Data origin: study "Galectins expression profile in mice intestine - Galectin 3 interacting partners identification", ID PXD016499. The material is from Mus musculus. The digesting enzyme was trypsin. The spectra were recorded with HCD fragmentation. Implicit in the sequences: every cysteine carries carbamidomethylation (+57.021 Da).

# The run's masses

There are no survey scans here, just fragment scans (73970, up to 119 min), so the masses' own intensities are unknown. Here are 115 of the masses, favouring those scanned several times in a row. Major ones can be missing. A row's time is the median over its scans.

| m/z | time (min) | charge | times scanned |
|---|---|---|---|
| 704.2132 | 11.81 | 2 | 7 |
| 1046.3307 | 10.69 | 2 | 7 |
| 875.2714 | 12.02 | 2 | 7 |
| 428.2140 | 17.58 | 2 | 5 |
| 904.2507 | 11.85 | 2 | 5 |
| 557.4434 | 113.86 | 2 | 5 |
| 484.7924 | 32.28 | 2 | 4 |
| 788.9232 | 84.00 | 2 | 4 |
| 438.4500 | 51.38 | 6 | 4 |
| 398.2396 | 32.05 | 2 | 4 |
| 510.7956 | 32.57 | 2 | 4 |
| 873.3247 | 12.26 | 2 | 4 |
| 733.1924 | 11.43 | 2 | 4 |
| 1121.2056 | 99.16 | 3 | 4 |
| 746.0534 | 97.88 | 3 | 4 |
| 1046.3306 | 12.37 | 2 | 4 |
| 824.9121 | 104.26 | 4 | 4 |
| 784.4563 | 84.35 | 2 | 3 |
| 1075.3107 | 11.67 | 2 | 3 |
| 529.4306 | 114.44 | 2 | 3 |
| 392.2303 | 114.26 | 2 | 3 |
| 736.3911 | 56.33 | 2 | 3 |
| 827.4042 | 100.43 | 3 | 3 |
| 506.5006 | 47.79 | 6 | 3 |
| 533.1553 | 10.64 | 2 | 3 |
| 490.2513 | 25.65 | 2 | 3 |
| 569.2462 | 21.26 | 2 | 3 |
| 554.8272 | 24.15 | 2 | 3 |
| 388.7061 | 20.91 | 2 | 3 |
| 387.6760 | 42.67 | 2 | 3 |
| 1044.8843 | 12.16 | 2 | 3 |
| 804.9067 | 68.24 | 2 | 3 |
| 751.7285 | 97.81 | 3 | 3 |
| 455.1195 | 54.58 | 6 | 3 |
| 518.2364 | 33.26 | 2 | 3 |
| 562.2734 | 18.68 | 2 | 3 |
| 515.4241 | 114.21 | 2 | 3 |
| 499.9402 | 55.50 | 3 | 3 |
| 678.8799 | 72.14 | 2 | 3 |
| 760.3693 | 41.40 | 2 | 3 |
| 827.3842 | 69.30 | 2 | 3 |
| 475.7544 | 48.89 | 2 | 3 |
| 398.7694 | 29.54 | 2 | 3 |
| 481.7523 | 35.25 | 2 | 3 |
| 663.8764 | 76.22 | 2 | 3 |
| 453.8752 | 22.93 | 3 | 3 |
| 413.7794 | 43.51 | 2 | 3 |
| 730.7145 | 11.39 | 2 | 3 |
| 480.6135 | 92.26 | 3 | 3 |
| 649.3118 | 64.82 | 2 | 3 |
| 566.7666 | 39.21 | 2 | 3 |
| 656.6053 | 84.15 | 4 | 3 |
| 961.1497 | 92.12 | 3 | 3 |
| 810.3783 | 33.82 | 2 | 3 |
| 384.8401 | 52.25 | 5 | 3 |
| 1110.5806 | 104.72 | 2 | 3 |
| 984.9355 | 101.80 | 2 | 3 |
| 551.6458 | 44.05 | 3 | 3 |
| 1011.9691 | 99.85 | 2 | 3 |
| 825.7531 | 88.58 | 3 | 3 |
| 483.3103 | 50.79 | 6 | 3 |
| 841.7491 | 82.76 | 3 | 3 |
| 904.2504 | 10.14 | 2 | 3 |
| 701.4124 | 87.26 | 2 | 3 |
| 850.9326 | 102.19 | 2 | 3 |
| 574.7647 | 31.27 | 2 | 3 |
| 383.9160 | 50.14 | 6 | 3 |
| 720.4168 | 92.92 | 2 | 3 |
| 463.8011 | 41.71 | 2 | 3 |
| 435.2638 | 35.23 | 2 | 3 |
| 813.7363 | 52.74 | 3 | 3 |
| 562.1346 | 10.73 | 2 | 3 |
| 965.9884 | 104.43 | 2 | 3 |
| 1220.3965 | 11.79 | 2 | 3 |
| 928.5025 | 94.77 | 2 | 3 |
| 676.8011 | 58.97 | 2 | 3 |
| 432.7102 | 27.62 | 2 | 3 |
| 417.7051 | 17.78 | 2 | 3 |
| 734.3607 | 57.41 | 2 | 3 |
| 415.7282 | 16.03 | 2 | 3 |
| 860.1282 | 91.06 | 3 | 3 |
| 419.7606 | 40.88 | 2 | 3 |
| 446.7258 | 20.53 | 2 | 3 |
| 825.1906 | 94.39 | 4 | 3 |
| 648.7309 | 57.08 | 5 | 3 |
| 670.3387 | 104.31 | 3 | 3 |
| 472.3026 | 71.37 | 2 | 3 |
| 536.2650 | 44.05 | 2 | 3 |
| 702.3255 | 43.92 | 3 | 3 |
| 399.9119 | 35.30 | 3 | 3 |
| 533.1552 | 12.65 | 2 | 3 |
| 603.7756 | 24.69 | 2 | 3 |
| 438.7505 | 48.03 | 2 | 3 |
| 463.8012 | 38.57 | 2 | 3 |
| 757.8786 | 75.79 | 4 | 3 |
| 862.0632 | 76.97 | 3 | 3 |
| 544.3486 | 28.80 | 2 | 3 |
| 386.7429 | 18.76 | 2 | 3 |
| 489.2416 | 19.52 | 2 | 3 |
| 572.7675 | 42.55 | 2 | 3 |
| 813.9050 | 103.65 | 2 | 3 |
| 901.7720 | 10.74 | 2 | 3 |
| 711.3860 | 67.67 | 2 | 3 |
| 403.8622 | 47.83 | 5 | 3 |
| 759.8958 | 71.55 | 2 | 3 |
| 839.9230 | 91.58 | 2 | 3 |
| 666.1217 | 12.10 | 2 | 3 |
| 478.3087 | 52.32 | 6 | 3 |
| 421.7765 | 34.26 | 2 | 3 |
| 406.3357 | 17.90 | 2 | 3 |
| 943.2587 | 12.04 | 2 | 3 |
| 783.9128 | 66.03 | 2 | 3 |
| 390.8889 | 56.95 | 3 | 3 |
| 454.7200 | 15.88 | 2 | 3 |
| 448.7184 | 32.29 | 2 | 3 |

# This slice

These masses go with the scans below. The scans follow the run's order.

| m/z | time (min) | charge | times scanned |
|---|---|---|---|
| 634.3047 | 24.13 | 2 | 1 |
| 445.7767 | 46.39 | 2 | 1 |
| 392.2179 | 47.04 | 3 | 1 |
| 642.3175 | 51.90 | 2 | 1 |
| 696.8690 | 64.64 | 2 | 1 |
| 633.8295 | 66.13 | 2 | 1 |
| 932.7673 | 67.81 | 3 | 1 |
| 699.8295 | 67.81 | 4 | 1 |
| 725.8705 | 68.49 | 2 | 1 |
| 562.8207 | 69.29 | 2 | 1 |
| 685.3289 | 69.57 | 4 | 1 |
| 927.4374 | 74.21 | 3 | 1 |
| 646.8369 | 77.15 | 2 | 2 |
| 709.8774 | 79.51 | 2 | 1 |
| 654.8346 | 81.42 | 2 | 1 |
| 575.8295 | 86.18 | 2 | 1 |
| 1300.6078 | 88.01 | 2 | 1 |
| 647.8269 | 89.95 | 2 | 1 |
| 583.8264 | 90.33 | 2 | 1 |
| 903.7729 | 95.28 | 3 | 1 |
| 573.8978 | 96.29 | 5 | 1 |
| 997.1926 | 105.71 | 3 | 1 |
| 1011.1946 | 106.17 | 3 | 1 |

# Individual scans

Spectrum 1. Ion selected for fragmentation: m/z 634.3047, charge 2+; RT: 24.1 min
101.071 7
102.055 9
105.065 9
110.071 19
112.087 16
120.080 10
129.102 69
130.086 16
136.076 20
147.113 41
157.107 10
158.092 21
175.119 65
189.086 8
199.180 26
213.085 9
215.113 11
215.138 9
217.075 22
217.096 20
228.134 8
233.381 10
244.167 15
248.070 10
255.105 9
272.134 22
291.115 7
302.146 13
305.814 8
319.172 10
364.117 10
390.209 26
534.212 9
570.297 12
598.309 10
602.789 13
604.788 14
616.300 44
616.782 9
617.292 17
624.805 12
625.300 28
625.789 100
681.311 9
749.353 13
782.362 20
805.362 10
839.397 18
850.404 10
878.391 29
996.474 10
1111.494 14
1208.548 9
Proposed sequence: RDSGLGYEASGR - 99%
What each peak is:
m/z 102.06: immonium E
m/z 112.09: immonium R-NH3
m/z 136.08: immonium Y
m/z 157.11: y1-H2O
m/z 158.09: y1-NH3
m/z 175.12: y1
m/z 215.11: y2-NH3
m/z 228.13: GLG internal
m/z 255.11: b2-NH3
m/z 272.13: b2
m/z 302.15: y3-NH3
m/z 319.17: y3
m/z 390.21: y4
m/z 625.30: precursor-H2O++
m/z 625.79: precursor-NH3++
m/z 749.35: b7
m/z 850.40: a8
m/z 878.39: b8
m/z 996.47: y10
m/z 1111.49: y11

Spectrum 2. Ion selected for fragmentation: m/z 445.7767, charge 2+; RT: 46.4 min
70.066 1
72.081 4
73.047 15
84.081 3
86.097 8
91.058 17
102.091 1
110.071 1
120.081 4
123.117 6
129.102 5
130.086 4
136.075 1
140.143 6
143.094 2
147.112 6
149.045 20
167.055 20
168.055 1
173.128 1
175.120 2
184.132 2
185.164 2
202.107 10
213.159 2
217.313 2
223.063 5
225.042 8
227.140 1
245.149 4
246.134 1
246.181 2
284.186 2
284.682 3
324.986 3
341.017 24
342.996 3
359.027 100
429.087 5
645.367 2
Proposed sequence: unassigned

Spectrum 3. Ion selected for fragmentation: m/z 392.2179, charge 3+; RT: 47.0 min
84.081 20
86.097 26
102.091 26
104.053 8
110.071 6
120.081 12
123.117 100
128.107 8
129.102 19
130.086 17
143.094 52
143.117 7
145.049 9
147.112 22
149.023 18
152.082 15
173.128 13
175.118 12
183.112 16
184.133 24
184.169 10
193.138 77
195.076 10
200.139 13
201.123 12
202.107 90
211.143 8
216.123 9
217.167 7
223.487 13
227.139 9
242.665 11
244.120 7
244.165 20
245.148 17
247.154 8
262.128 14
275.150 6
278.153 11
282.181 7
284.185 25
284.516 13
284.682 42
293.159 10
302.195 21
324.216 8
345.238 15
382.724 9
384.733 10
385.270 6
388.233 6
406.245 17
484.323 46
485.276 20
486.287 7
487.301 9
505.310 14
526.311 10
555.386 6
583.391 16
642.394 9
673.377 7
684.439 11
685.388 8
Proposed sequence: QM[+15.9949]LLFTHIR - 55%
What each peak is:
m/z 86.10: immonium L/I
m/z 104.05: immonium M
m/z 110.07: immonium H
m/z 120.08: immonium F
m/z 175.12: y1
m/z 384.73: y6-H2O++
m/z 526.31: y4
m/z 673.38: y5

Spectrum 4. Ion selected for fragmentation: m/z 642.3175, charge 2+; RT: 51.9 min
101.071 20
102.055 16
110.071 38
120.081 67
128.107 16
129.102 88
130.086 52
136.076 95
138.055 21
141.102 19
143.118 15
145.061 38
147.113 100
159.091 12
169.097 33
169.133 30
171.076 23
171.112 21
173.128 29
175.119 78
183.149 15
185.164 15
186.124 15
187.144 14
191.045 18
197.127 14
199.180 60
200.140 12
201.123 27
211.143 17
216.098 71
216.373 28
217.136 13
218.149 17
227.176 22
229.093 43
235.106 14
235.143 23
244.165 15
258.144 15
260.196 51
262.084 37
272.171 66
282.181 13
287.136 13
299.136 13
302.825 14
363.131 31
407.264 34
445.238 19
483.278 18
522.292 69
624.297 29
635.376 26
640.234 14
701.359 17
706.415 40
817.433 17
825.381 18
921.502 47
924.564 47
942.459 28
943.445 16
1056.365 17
Proposed sequence: SGAM[+15.9949]SQALN[+0.9840]FIK - 99%
What each peak is:
m/z 101.07: immonium Q
m/z 120.08: immonium F
m/z 129.10: y1-H2O
m/z 130.09: y1-NH3
m/z 145.06: b2
m/z 147.11: y1
m/z 216.10: b3
m/z 260.20: y2
m/z 287.14: SQA internal
m/z 299.14: b4-CH4SO
m/z 363.13: b4
m/z 407.26: y3
m/z 522.29: y4
m/z 635.38: y5
m/z 706.42: y6
m/z 921.50: y8

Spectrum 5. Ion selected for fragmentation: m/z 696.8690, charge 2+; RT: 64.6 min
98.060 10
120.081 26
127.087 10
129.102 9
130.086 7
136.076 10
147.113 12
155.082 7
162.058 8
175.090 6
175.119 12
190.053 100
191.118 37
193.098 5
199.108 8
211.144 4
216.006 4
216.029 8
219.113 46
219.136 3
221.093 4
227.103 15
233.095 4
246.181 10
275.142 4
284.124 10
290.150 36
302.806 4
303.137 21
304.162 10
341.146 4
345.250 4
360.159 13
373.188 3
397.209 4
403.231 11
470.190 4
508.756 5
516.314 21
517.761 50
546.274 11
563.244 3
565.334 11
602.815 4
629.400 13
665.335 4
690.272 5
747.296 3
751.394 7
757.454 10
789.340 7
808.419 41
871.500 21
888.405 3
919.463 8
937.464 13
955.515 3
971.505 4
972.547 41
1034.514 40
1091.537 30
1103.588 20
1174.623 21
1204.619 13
Proposed sequence: AFAMTNQILVER - 99%
What each peak is:
m/z 120.08: immonium F
m/z 175.12: y1
m/z 191.12: a2
m/z 219.11: b2
m/z 290.15: b3
m/z 304.16: y2
m/z 403.23: y3
m/z 516.31: y4
m/z 629.40: y5
m/z 757.45: y6
m/z 871.50: y7
m/z 955.52: y8-NH3
m/z 972.55: y8
m/z 1103.59: y9
m/z 1174.62: y10

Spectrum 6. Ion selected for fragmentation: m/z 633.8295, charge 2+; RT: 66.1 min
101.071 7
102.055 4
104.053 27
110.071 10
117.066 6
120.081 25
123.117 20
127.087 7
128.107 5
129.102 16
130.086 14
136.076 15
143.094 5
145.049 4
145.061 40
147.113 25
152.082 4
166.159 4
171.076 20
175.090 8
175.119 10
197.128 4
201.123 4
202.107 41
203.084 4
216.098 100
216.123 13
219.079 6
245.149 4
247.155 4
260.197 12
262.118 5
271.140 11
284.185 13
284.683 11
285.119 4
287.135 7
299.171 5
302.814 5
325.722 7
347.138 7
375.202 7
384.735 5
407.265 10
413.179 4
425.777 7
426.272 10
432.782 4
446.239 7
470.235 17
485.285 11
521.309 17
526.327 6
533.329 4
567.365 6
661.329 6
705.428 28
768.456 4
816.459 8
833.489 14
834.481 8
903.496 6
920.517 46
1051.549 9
Relative to scan 4, this peptide measures about 16.98 Da lighter. Recurring here: scan 4's b2, b3, y1, y2 and y3.
Proposed sequence: SGAMSQALNFIK - 99%
What each peak is:
m/z 101.07: immonium Q
m/z 104.05: immonium M
m/z 117.07: a2
m/z 120.08: immonium F
m/z 129.10: y1-H2O
m/z 130.09: y1-NH3
m/z 145.06: b2
m/z 147.11: y1
m/z 175.09: AM-CO internal
m/z 203.08: AM internal
m/z 216.10: b3
m/z 219.08: MS internal
m/z 260.20: y2
m/z 262.12: NF internal
m/z 287.14: SQA internal
m/z 299.17: ALN internal
m/z 347.14: b4
m/z 375.20: LNF internal
m/z 407.27: y3
m/z 446.24: ALNF internal
m/z 521.31: y4
m/z 705.43: y6
m/z 816.46: y7-NH3
m/z 833.49: y7
m/z 903.50: y8-NH3
m/z 920.52: y8

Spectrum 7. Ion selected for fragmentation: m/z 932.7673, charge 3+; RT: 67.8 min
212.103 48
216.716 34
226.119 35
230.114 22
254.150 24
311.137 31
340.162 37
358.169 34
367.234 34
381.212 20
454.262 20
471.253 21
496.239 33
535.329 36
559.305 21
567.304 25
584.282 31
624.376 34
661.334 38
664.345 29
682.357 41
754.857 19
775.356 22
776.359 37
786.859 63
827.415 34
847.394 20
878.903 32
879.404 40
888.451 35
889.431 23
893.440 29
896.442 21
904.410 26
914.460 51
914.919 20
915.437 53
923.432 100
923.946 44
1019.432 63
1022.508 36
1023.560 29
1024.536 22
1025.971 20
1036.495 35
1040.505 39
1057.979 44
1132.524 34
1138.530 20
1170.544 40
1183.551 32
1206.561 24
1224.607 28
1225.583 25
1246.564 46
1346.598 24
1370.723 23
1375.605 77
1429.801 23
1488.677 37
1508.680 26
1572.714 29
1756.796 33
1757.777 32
Proposed sequence: [+42.0106]-ASQKPQPNFPSPEYM[+15.9949]IFDHEFTK - 70%
What each peak is:
m/z 311.14: b3-H2O
m/z 340.16: QPN internal
m/z 584.28: PQPNF internal
m/z 661.33: y5
m/z 664.35: b6-H2O
m/z 682.36: b6
m/z 754.86: y12-CH4SO++
m/z 776.36: y6
m/z 786.86: y12++
m/z 878.90: y14++
m/z 879.40: y14++ M+1
m/z 893.44: b8
m/z 923.43: y7
m/z 1022.51: b9-H2O
m/z 1040.51: b9
m/z 1057.98: y17++
m/z 1170.54: y19++
m/z 1183.55: y9
m/z 1224.61: b11
m/z 1225.58: y20-H2O++
m/z 1346.60: y10
m/z 1572.71: y12
m/z 1756.80: y14

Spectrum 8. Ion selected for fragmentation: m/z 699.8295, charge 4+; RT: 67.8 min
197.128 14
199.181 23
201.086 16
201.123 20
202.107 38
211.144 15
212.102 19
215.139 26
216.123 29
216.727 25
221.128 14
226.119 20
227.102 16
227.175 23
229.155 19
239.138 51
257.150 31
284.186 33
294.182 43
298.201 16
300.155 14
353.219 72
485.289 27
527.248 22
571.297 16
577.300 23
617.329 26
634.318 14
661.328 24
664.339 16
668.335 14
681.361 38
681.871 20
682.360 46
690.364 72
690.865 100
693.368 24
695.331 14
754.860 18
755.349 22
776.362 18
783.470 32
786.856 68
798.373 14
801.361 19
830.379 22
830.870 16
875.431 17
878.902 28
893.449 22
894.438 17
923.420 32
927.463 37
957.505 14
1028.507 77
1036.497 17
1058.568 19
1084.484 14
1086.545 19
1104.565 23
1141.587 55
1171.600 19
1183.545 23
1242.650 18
Proposed sequence: [+42.0106]-ASQKPQPNFPSPEYM[+15.9949]IFDHEFTK - 80%
What each peak is:
m/z 201.09: b2
m/z 661.33: y5
m/z 664.34: b6-H2O
m/z 682.36: b6
m/z 695.33: precursor-H2O++++
m/z 754.86: y12-CH4SO++
m/z 776.36: y6
m/z 786.86: y12++
m/z 798.37: b14-H2O++
m/z 801.36: b20+++
m/z 830.38: y13++
m/z 875.43: b8-H2O
m/z 878.90: y14++
m/z 893.45: b8
m/z 923.42: y7
m/z 1036.50: y8
m/z 1183.55: y9

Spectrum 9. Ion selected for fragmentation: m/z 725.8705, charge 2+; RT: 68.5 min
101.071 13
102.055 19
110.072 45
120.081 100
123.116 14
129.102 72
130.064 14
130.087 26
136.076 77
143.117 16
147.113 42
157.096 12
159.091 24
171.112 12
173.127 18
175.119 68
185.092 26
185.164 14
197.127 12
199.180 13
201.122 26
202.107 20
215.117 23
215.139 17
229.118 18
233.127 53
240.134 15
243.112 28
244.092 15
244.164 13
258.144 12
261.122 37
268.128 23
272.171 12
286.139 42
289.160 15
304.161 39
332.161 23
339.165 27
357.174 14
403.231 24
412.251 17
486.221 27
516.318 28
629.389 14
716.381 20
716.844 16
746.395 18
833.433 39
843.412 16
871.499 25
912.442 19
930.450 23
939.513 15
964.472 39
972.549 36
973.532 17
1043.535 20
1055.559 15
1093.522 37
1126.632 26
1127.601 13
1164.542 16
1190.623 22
Relative to scan 5, this peptide measures about 58.00 Da heavier. Recurring here: scan 5's y1, y2, y3, y4, y7 and y8.
Proposed sequence: [+42.0106]-AFAM[+15.9949]TNQILVER - 80%
What each peak is:
m/z 101.07: immonium Q
m/z 102.06: immonium E
m/z 120.08: immonium F
m/z 175.12: y1
m/z 233.13: a2
m/z 243.11: b2-H2O
m/z 261.12: b2
m/z 304.16: y2
m/z 332.16: b3
m/z 403.23: y3
m/z 516.32: y4
m/z 871.50: y7
m/z 972.55: y8
m/z 1190.62: y10

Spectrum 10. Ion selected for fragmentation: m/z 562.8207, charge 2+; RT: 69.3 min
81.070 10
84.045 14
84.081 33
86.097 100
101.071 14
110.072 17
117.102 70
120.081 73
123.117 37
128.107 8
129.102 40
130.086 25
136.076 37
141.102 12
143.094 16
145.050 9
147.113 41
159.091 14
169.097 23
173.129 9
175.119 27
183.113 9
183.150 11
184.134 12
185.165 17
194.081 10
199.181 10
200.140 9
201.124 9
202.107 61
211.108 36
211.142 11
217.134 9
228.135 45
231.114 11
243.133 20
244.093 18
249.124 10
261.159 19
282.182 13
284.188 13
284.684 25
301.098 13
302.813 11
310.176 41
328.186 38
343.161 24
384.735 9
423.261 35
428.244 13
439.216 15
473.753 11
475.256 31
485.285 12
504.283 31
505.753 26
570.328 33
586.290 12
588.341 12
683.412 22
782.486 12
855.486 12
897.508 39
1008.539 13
Proposed sequence: VQDVLFLYK - 99%
What each peak is:
m/z 84.05: immonium Q-NH3
m/z 84.08: immonium K-NH3
m/z 86.10: immonium L/I
m/z 101.07: immonium Q
m/z 120.08: immonium F
m/z 129.10: y1-H2O
m/z 130.09: y1-NH3
m/z 136.08: immonium Y
m/z 147.11: y1
m/z 200.14: a2
m/z 211.11: b2-NH3
m/z 228.14: b2
m/z 244.09: QD internal
m/z 261.16: LF internal
m/z 310.18: y2
m/z 328.19: DVL internal
m/z 343.16: b3
m/z 423.26: y3
m/z 475.26: DVLF internal
m/z 504.28: y8-H2O++
m/z 570.33: y4
m/z 683.41: y5
m/z 782.49: y6
m/z 897.51: y7
m/z 1008.54: y8-NH3

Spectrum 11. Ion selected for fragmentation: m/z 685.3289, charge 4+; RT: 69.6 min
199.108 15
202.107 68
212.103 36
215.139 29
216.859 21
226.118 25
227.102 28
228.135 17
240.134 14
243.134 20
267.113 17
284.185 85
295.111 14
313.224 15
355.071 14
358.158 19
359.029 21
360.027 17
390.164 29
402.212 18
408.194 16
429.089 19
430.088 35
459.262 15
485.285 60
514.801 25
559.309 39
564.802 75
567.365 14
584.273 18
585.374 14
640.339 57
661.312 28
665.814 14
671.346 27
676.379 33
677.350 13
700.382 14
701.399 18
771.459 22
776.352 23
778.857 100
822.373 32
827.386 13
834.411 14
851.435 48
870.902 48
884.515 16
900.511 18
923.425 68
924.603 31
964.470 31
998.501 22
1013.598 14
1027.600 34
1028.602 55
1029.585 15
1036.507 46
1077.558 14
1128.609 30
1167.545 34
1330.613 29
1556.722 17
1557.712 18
Proposed sequence: ASQKPQPNFPSPEYMIFDHEFTK - 90%
What each peak is:
m/z 390.16: PEY internal
m/z 408.19: YMI internal
m/z 584.27: y9++
m/z 640.34: b6
m/z 665.81: y10++
m/z 776.35: y6
m/z 778.86: y12++
m/z 822.37: y13++
m/z 834.41: b8-NH3
m/z 851.44: b8
m/z 870.90: y14++
m/z 923.43: y7
m/z 998.50: b9
m/z 1036.51: y8
m/z 1077.56: b10-H2O
m/z 1167.55: y9
m/z 1330.61: y10
m/z 1556.72: y12
m/z 1557.71: y12 M+1
Likely co-fragmented peptide: IEDLELVPVESK [z=2] - b2 243.13, b3 358.16, y5 559.31, y7 771.46, y10 1128.61

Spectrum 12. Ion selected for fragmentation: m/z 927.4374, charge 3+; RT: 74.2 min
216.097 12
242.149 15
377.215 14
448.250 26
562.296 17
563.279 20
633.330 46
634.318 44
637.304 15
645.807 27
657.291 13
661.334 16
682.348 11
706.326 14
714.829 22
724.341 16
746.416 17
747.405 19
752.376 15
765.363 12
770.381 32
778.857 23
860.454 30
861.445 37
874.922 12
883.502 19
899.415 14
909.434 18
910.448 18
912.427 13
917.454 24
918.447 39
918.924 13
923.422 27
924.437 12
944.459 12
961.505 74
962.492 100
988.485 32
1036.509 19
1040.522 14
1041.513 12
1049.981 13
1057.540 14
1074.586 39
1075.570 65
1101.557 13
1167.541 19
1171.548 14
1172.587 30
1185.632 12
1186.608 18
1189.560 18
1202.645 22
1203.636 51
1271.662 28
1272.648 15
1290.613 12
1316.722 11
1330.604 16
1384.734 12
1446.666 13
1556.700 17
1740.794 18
Proposed sequence: [+42.0106]-ASQKPQPNFPSPEYMIFDHEFTK - 25%
What each peak is:
m/z 377.22: y3-H2O
m/z 657.29: y10-NH3++
m/z 661.33: y5
m/z 682.35: b6
m/z 778.86: y12++
m/z 923.42: y7
m/z 1036.51: y8
m/z 1040.52: b9
m/z 1049.98: y17++
m/z 1167.54: y9
m/z 1290.61: y21++
m/z 1330.60: y10
m/z 1556.70: y12
m/z 1740.79: y14

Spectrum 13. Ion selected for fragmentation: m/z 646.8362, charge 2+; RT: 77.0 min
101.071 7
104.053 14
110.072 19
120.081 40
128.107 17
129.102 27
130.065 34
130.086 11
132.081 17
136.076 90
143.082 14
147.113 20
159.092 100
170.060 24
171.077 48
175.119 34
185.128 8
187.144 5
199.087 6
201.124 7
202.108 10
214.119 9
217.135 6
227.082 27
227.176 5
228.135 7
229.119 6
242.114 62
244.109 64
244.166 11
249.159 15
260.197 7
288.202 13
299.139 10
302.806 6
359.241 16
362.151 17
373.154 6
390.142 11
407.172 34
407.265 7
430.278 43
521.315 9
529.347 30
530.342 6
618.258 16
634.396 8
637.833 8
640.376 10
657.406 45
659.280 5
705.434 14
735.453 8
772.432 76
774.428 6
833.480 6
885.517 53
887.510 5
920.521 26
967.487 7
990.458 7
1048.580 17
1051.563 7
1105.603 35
Against scan 6, the neutral mass is about 26.01 Da heavier. Shared peaks include scan 6's y1, y2, y3, y4, y6, y7 and y8. Moved by the same mass: scan 6's b2 to 171.08, b3 to 242.11, b4 to 373.15.
Proposed sequence: [+26.0157]-SGAMSQALNFIK - 80%
What each peak is:
m/z 101.07: immonium Q
m/z 104.05: immonium M
m/z 120.08: immonium F
m/z 129.10: y1-H2O
m/z 130.09: y1-NH3
m/z 143.08: a2
m/z 147.11: y1
m/z 171.08: b2
m/z 214.12: a3
m/z 242.11: b3
m/z 260.20: y2
m/z 373.15: b4
m/z 407.27: y3
m/z 521.32: y4
m/z 634.40: y5
m/z 637.83: precursor-H2O++
m/z 659.28: b7
m/z 705.43: y6
m/z 833.48: y7
m/z 920.52: y8
m/z 1051.56: y9

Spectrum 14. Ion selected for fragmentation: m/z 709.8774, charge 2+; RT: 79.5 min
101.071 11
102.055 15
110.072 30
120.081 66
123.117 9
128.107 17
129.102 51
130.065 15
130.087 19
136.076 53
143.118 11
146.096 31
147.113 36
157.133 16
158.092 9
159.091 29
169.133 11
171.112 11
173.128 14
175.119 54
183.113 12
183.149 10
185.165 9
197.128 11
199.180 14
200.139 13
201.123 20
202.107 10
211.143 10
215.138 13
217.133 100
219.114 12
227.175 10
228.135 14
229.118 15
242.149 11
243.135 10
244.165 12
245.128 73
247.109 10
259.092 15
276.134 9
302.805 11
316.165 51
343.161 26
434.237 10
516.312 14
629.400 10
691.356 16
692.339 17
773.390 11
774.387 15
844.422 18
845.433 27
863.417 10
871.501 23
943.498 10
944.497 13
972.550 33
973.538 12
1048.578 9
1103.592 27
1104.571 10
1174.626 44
Relative to scan 5, the neutral mass is about 26.02 Da heavier. Recurring here: scan 5's y1, y4, y5, y7, y8, y9 and y10. Moved by the same mass: scan 5's b2 to 245.13, b3 to 316.17.
Proposed sequence: [+26.0157]-AFAMTNQILVER - 80%
What each peak is:
m/z 101.07: immonium Q
m/z 102.06: immonium E
m/z 120.08: immonium F
m/z 158.09: y1-NH3
m/z 175.12: y1
m/z 217.13: a2
m/z 245.13: b2
m/z 316.17: b3
m/z 516.31: y4
m/z 629.40: y5
m/z 871.50: y7
m/z 972.55: y8
m/z 1103.59: y9
m/z 1174.63: y10

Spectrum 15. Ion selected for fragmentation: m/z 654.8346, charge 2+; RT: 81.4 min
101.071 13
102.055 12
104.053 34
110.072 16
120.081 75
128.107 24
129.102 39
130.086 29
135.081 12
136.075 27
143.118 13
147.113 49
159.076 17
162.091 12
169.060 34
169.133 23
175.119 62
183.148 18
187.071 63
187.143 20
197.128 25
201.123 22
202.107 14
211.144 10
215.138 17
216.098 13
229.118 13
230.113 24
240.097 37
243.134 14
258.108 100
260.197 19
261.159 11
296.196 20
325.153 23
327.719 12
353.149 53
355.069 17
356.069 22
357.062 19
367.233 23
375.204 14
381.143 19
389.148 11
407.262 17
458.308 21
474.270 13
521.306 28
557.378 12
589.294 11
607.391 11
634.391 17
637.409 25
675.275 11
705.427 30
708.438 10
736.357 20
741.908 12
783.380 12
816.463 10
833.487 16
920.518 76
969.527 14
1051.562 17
Against scan 6, this peptide measures about 42.01 Da heavier. Shared peaks include that scan's y1, y2, y3, y4, y6, y7 and y8. Shifted by that mass: scan 6's b2 to 187.07, b3 to 258.11, b4 to 389.15.
Proposed sequence: [+42.0106]-SGAMSQALNFIK - 85%
What each peak is:
m/z 101.07: immonium Q
m/z 102.06: a1
m/z 104.05: immonium M
m/z 120.08: immonium F
m/z 129.10: y1-H2O
m/z 130.09: y1-NH3
m/z 147.11: y1
m/z 159.08: a2
m/z 169.06: b2-H2O
m/z 187.07: b2
m/z 216.10: SQ internal
m/z 230.11: a3
m/z 240.10: b3-H2O
m/z 258.11: b3
m/z 260.20: y2
m/z 261.16: FI internal
m/z 375.20: LNF internal
m/z 389.15: b4
m/z 407.26: y3
m/z 521.31: y4
m/z 634.39: y5
m/z 675.28: b7
m/z 705.43: y6
m/z 816.46: y7-NH3
m/z 833.49: y7
m/z 920.52: y8
m/z 1051.56: y9

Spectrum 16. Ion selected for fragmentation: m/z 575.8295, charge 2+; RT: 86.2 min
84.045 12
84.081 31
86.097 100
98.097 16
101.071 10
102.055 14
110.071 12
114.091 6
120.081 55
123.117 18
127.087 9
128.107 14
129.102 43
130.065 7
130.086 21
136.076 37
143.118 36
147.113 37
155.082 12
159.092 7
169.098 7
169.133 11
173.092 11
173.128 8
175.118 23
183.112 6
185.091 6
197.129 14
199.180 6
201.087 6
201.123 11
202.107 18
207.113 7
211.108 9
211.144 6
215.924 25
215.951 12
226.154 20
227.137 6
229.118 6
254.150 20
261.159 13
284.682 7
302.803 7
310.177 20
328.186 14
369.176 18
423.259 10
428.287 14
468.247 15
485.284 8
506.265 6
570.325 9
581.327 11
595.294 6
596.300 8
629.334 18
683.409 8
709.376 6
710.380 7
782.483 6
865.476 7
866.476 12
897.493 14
Against scan 10, this peptide measures about 26.02 Da heavier. Recurring here: scan 10's y1, y2, y3, y4, y5, y6 and y7. Moved by the same mass: that scan's b2 to 254.15, b3 to 369.18.
Proposed sequence: [+26.0157]-VQDVLFLYK - 90%
What each peak is:
m/z 84.05: immonium Q-NH3
m/z 84.08: immonium K-NH3
m/z 86.10: immonium L/I
m/z 98.10: a1
m/z 101.07: immonium Q
m/z 120.08: immonium F
m/z 129.10: y1-H2O
m/z 130.09: y1-NH3
m/z 136.08: immonium Y
m/z 147.11: y1
m/z 226.15: a2
m/z 254.15: b2
m/z 261.16: LF internal
m/z 310.18: y2
m/z 328.19: DVL internal
m/z 369.18: b3
m/z 423.26: y3
m/z 468.25: b4
m/z 570.33: y4
m/z 581.33: b5
m/z 683.41: y5
m/z 710.38: b6-H2O
m/z 782.48: y6
m/z 897.49: y7

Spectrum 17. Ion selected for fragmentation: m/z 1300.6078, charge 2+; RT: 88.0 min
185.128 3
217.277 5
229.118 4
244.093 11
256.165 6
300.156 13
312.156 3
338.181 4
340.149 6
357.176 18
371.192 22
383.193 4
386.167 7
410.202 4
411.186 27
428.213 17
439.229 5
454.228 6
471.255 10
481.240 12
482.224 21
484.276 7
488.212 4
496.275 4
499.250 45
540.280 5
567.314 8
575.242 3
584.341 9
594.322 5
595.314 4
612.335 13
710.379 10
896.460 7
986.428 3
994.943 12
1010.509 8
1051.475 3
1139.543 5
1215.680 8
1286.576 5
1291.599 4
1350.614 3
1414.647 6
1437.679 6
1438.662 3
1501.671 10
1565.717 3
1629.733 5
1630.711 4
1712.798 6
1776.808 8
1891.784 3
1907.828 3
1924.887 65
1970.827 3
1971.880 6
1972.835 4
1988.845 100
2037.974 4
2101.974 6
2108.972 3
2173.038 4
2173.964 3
Proposed sequence: QDLAAIPDFQSGAM[+15.9949]ENWGLTTYR - 99%
What each peak is:
m/z 185.13: LA internal
m/z 229.12: DL internal
m/z 244.09: b2
m/z 256.17: LAA internal
m/z 300.16: DLA internal
m/z 338.18: y2
m/z 340.15: b3-NH3
m/z 357.18: b3
m/z 371.19: DLAA internal
m/z 410.20: b4-H2O
m/z 411.19: b4-NH3
m/z 428.21: b4
m/z 439.23: y3
m/z 471.26: a5
m/z 481.24: b5-H2O
m/z 482.22: b5-NH3
m/z 488.21: PDFQ internal
m/z 499.25: b5
m/z 540.28: y4
m/z 575.24: PDFQS internal
m/z 584.34: a6
m/z 594.32: b6-H2O
m/z 595.31: b6-NH3
m/z 612.34: b6
m/z 710.38: y6
m/z 896.46: y7
m/z 986.43: y17-NH3++
m/z 994.94: y17++
m/z 1010.51: y8
m/z 1051.48: y18++
m/z 1139.54: y9
m/z 1286.58: y10
m/z 1291.60: precursor-H2O++
m/z 1414.65: y12
m/z 1437.68: y13-CH4SO
m/z 1501.67: y13
m/z 1629.73: y14
m/z 1712.80: y15-CH4SO
m/z 1776.81: y15
m/z 1924.89: y17-CH4SO
m/z 2037.97: y18-CH4SO
m/z 2101.97: y18

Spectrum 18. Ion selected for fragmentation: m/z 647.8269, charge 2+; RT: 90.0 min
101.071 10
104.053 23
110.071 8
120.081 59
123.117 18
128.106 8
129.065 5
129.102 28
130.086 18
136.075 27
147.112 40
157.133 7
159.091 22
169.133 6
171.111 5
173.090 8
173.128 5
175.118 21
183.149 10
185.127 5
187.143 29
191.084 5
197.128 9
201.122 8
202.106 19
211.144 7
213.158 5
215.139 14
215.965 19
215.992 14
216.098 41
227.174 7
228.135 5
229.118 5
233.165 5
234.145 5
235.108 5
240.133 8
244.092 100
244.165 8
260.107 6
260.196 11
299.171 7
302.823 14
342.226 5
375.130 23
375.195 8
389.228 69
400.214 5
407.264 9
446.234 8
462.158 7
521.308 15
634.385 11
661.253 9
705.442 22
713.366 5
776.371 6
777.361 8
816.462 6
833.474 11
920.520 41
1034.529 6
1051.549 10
Compared with scan 6, this peptide measures about 27.99 Da heavier. The peaks in common include scan 6's y1, y2, y3, y4, y6, y7 and y8. Moved by the same mass: scan 6's b3 to 244.09, b4 to 375.13.
Proposed sequence: [+27.9949]-SGAMSQALNFIK - 65%; alternatively S[+27.9949]GAMSQALNFIK - 20%
Localization is not certain.
What each peak is (first sequence):
m/z 101.07: immonium Q
m/z 104.05: immonium M
m/z 120.08: immonium F
m/z 129.07: GA internal
m/z 129.10: y1-H2O
m/z 130.09: y1-NH3
m/z 147.11: y1
m/z 157.13: AL-CO internal
m/z 185.13: AL internal
m/z 216.10: a3
m/z 228.14: LN internal
m/z 244.09: b3
m/z 260.11: GAM internal
m/z 260.20: y2
m/z 299.17: ALN internal
m/z 375.13: b4
m/z 407.26: y3
m/z 462.16: b5
m/z 521.31: y4
m/z 634.39: y5
m/z 661.25: b7
m/z 705.44: y6
m/z 816.46: y7-NH3
m/z 833.47: y7
m/z 920.52: y8
m/z 1034.53: y9-NH3
m/z 1051.55: y9

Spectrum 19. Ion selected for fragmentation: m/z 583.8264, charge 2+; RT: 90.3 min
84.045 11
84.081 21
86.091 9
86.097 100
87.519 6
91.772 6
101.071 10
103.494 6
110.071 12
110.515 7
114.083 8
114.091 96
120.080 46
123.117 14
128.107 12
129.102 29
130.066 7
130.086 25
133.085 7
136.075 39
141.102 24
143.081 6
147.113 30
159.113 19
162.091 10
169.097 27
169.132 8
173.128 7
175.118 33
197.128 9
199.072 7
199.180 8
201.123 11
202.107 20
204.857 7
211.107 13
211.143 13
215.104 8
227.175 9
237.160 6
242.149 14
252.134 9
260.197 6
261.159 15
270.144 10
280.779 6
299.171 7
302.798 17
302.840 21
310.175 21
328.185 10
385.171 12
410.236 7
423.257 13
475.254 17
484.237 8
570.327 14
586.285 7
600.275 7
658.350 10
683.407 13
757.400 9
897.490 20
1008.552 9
Against scan 10, this peptide measures about 42.01 Da heavier. The peaks in common include scan 10's y1, y2, y3, y4 and y5. Shifted by that mass: scan 10's b2 to 270.14, b3 to 385.17.
Proposed sequence: [+42.0106]-VQDVLFLYK - 90%
What each peak is:
m/z 84.05: immonium Q-NH3
m/z 84.08: immonium K-NH3
m/z 86.10: immonium L/I
m/z 101.07: immonium Q
m/z 114.09: a1
m/z 120.08: immonium F
m/z 129.10: y1-H2O
m/z 130.09: y1-NH3
m/z 136.08: immonium Y
m/z 147.11: y1
m/z 215.10: DV internal
m/z 242.15: a2
m/z 252.13: b2-H2O
m/z 261.16: LF internal
m/z 270.14: b2
m/z 310.18: y2
m/z 328.19: DVL internal
m/z 385.17: b3
m/z 423.26: y3
m/z 475.25: DVLF internal
m/z 484.24: b4
m/z 570.33: y4
m/z 683.41: y5

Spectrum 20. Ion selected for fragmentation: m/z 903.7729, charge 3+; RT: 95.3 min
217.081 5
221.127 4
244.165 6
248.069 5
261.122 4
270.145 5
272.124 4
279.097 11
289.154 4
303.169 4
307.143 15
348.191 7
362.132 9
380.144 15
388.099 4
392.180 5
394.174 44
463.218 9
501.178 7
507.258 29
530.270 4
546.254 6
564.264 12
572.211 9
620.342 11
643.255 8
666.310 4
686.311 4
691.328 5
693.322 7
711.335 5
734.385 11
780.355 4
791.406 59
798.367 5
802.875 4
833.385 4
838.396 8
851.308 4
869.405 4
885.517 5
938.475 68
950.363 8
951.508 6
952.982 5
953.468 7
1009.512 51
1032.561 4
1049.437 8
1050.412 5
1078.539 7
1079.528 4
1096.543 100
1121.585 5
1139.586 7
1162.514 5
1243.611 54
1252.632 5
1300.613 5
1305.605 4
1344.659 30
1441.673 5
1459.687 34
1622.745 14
Proposed sequence: GVDCPYLATYVDWHFLLESQAPK - 90%
What each peak is:
m/z 244.17: y2
m/z 272.12: b3
m/z 885.52: y8
m/z 952.98: y16++
m/z 1009.51: y17++
m/z 1032.56: y9
m/z 1139.59: y19++

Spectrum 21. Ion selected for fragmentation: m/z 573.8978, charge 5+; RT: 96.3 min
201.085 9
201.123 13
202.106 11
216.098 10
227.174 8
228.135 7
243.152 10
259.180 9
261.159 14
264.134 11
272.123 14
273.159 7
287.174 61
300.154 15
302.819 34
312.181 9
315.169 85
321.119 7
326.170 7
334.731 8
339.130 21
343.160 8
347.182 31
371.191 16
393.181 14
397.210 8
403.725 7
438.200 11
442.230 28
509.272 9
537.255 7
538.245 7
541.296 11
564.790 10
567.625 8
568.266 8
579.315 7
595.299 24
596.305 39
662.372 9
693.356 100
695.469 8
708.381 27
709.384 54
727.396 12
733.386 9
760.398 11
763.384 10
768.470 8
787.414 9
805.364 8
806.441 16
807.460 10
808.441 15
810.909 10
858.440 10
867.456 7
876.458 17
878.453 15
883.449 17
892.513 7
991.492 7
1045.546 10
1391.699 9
Proposed sequence: AAEVAVQSGATFITHLFNAMLPFHHR - 90%
What each peak is:
m/z 216.10: SGA internal
m/z 272.12: b3
m/z 300.15: AEV internal
m/z 312.18: y2
m/z 347.18: y5++
m/z 371.19: b4
m/z 403.73: y6++
m/z 442.23: b5
m/z 541.30: b6
m/z 596.31: y4
m/z 693.36: y5
m/z 806.44: y6
m/z 810.91: y13++
m/z 867.46: y14++
m/z 991.49: y8-NH3

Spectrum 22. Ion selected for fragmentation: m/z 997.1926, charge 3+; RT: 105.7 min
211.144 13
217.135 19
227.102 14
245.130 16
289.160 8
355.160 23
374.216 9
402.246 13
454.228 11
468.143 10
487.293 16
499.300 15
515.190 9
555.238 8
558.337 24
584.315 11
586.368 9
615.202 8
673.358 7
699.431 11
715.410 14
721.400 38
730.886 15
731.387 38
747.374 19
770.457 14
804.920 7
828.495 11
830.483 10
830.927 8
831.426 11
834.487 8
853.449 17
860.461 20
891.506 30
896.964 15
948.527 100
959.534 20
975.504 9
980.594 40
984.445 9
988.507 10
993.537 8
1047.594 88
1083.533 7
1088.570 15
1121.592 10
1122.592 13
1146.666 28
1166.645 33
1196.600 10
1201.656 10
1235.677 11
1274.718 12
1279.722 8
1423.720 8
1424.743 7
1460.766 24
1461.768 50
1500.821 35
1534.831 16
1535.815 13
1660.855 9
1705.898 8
Proposed sequence: LMEPIYLVEIQCPEQVVGGIYGVLNR - 99%
What each peak is:
m/z 211.14: PI internal
m/z 217.14: a2
m/z 227.10: EP internal
m/z 245.13: b2
m/z 289.16: y2
m/z 355.16: PEQ internal
m/z 402.25: y3
m/z 454.23: PEQV internal
m/z 487.29: PIYL internal
m/z 515.19: QCPE internal
m/z 558.34: y5
m/z 584.32: b5
m/z 721.40: y6
m/z 747.37: b6
m/z 830.93: y15++
m/z 831.43: y15++ M+1
m/z 834.49: y7
m/z 860.46: b7
m/z 891.51: y8
m/z 948.53: y9
m/z 959.53: b8
m/z 1047.59: y10
m/z 1088.57: b9
m/z 1146.67: y11
m/z 1201.66: b10
m/z 1274.72: y12
m/z 1500.82: y14
m/z 1660.86: y15

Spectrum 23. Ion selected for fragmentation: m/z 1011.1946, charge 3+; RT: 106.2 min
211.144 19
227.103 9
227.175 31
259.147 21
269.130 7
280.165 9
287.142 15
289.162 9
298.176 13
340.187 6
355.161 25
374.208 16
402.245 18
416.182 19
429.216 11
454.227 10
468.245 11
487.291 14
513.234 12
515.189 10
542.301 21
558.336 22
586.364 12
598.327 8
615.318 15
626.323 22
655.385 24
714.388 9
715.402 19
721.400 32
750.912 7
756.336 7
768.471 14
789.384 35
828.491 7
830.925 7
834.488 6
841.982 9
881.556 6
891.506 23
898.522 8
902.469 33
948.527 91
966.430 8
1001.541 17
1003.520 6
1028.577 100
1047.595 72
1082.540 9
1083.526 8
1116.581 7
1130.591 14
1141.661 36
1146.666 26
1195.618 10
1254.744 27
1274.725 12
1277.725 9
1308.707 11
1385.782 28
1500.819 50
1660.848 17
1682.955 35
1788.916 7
Against scan 22, the neutral mass is about 42.01 Da heavier. The peaks in common include that scan's y8, y9, y10, y11, y12, y14, y15 and y15++. Shifted by that mass: scan 22's b2 to 287.14, b5 to 626.32, b6 to 789.38, b7 to 902.47, b8 to 1001.54.
Proposed sequence: [+26.0157]-LM[+15.9949]EPIYLVEIQCPEQVVGGIYGVLNR - 90%
What each peak is:
m/z 211.14: PI internal
m/z 227.10: EP internal
m/z 259.15: a2
m/z 269.13: b2-H2O
m/z 287.14: b2
m/z 289.16: y2
m/z 340.19: EPI internal
m/z 355.16: PEQ internal
m/z 374.21: PIY internal
m/z 402.25: y3
m/z 416.18: b3
m/z 454.23: PEQV internal
m/z 487.29: PIYL internal
m/z 513.23: b4
m/z 515.19: QCPE internal
m/z 558.34: y5
m/z 586.36: PIYLV internal
m/z 598.33: a5
m/z 626.32: b5
m/z 715.40: PIYLVE internal
m/z 721.40: y6
m/z 750.91: y14++
m/z 789.38: b6
m/z 830.93: y15++
m/z 834.49: y7
m/z 891.51: y8
m/z 902.47: b7
m/z 948.53: y9
m/z 1001.54: b8
m/z 1047.60: y10
m/z 1130.59: b9
m/z 1146.67: y11
m/z 1274.73: y12
m/z 1308.71: y23++
m/z 1500.82: y14
m/z 1660.85: y15
m/z 1788.92: y16

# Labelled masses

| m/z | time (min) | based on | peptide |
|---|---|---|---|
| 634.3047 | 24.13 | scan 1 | RDSGLGYEASGR |
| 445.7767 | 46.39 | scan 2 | unassigned |
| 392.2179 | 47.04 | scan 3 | QM[+15.9949]LLFTHIR (uncertain) |
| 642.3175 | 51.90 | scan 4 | SGAM[+15.9949]SQALN[+0.9840]FIK |
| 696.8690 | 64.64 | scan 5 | AFAMTNQILVER |
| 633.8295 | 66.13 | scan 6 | SGAMSQALNFIK |
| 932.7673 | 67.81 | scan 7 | [+42.0106]-ASQKPQPNFPSPEYM[+15.9949]IFDHEFTK (uncertain) |
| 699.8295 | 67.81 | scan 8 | [+42.0106]-ASQKPQPNFPSPEYM[+15.9949]IFDHEFTK (uncertain) |
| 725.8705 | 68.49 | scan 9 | [+42.0106]-AFAM[+15.9949]TNQILVER (uncertain) |
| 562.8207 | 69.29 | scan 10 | VQDVLFLYK |
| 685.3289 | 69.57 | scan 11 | ASQKPQPNFPSPEYMIFDHEFTK |
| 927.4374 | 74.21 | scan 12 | [+42.0106]-ASQKPQPNFPSPEYMIFDHEFTK (only a guess) |
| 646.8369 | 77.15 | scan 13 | [+26.0157]-SGAMSQALNFIK (uncertain) |
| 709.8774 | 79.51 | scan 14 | [+26.0157]-AFAMTNQILVER (uncertain) |
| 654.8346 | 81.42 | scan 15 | [+42.0106]-SGAMSQALNFIK |
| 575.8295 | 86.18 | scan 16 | [+26.0157]-VQDVLFLYK |
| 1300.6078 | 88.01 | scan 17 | QDLAAIPDFQSGAM[+15.9949]ENWGLTTYR |
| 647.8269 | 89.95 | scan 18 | [+27.9949]-SGAMSQALNFIK (site uncertain) |
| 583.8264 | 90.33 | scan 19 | [+42.0106]-VQDVLFLYK |
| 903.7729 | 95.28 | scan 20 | GVDCPYLATYVDWHFLLESQAPK |
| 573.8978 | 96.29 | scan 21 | AAEVAVQSGATFITHLFNAMLPFHHR |
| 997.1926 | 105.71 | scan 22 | LMEPIYLVEIQCPEQVVGGIYGVLNR |
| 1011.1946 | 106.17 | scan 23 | [+26.0157]-LM[+15.9949]EPIYLVEIQCPEQVVGGIYGVLNR |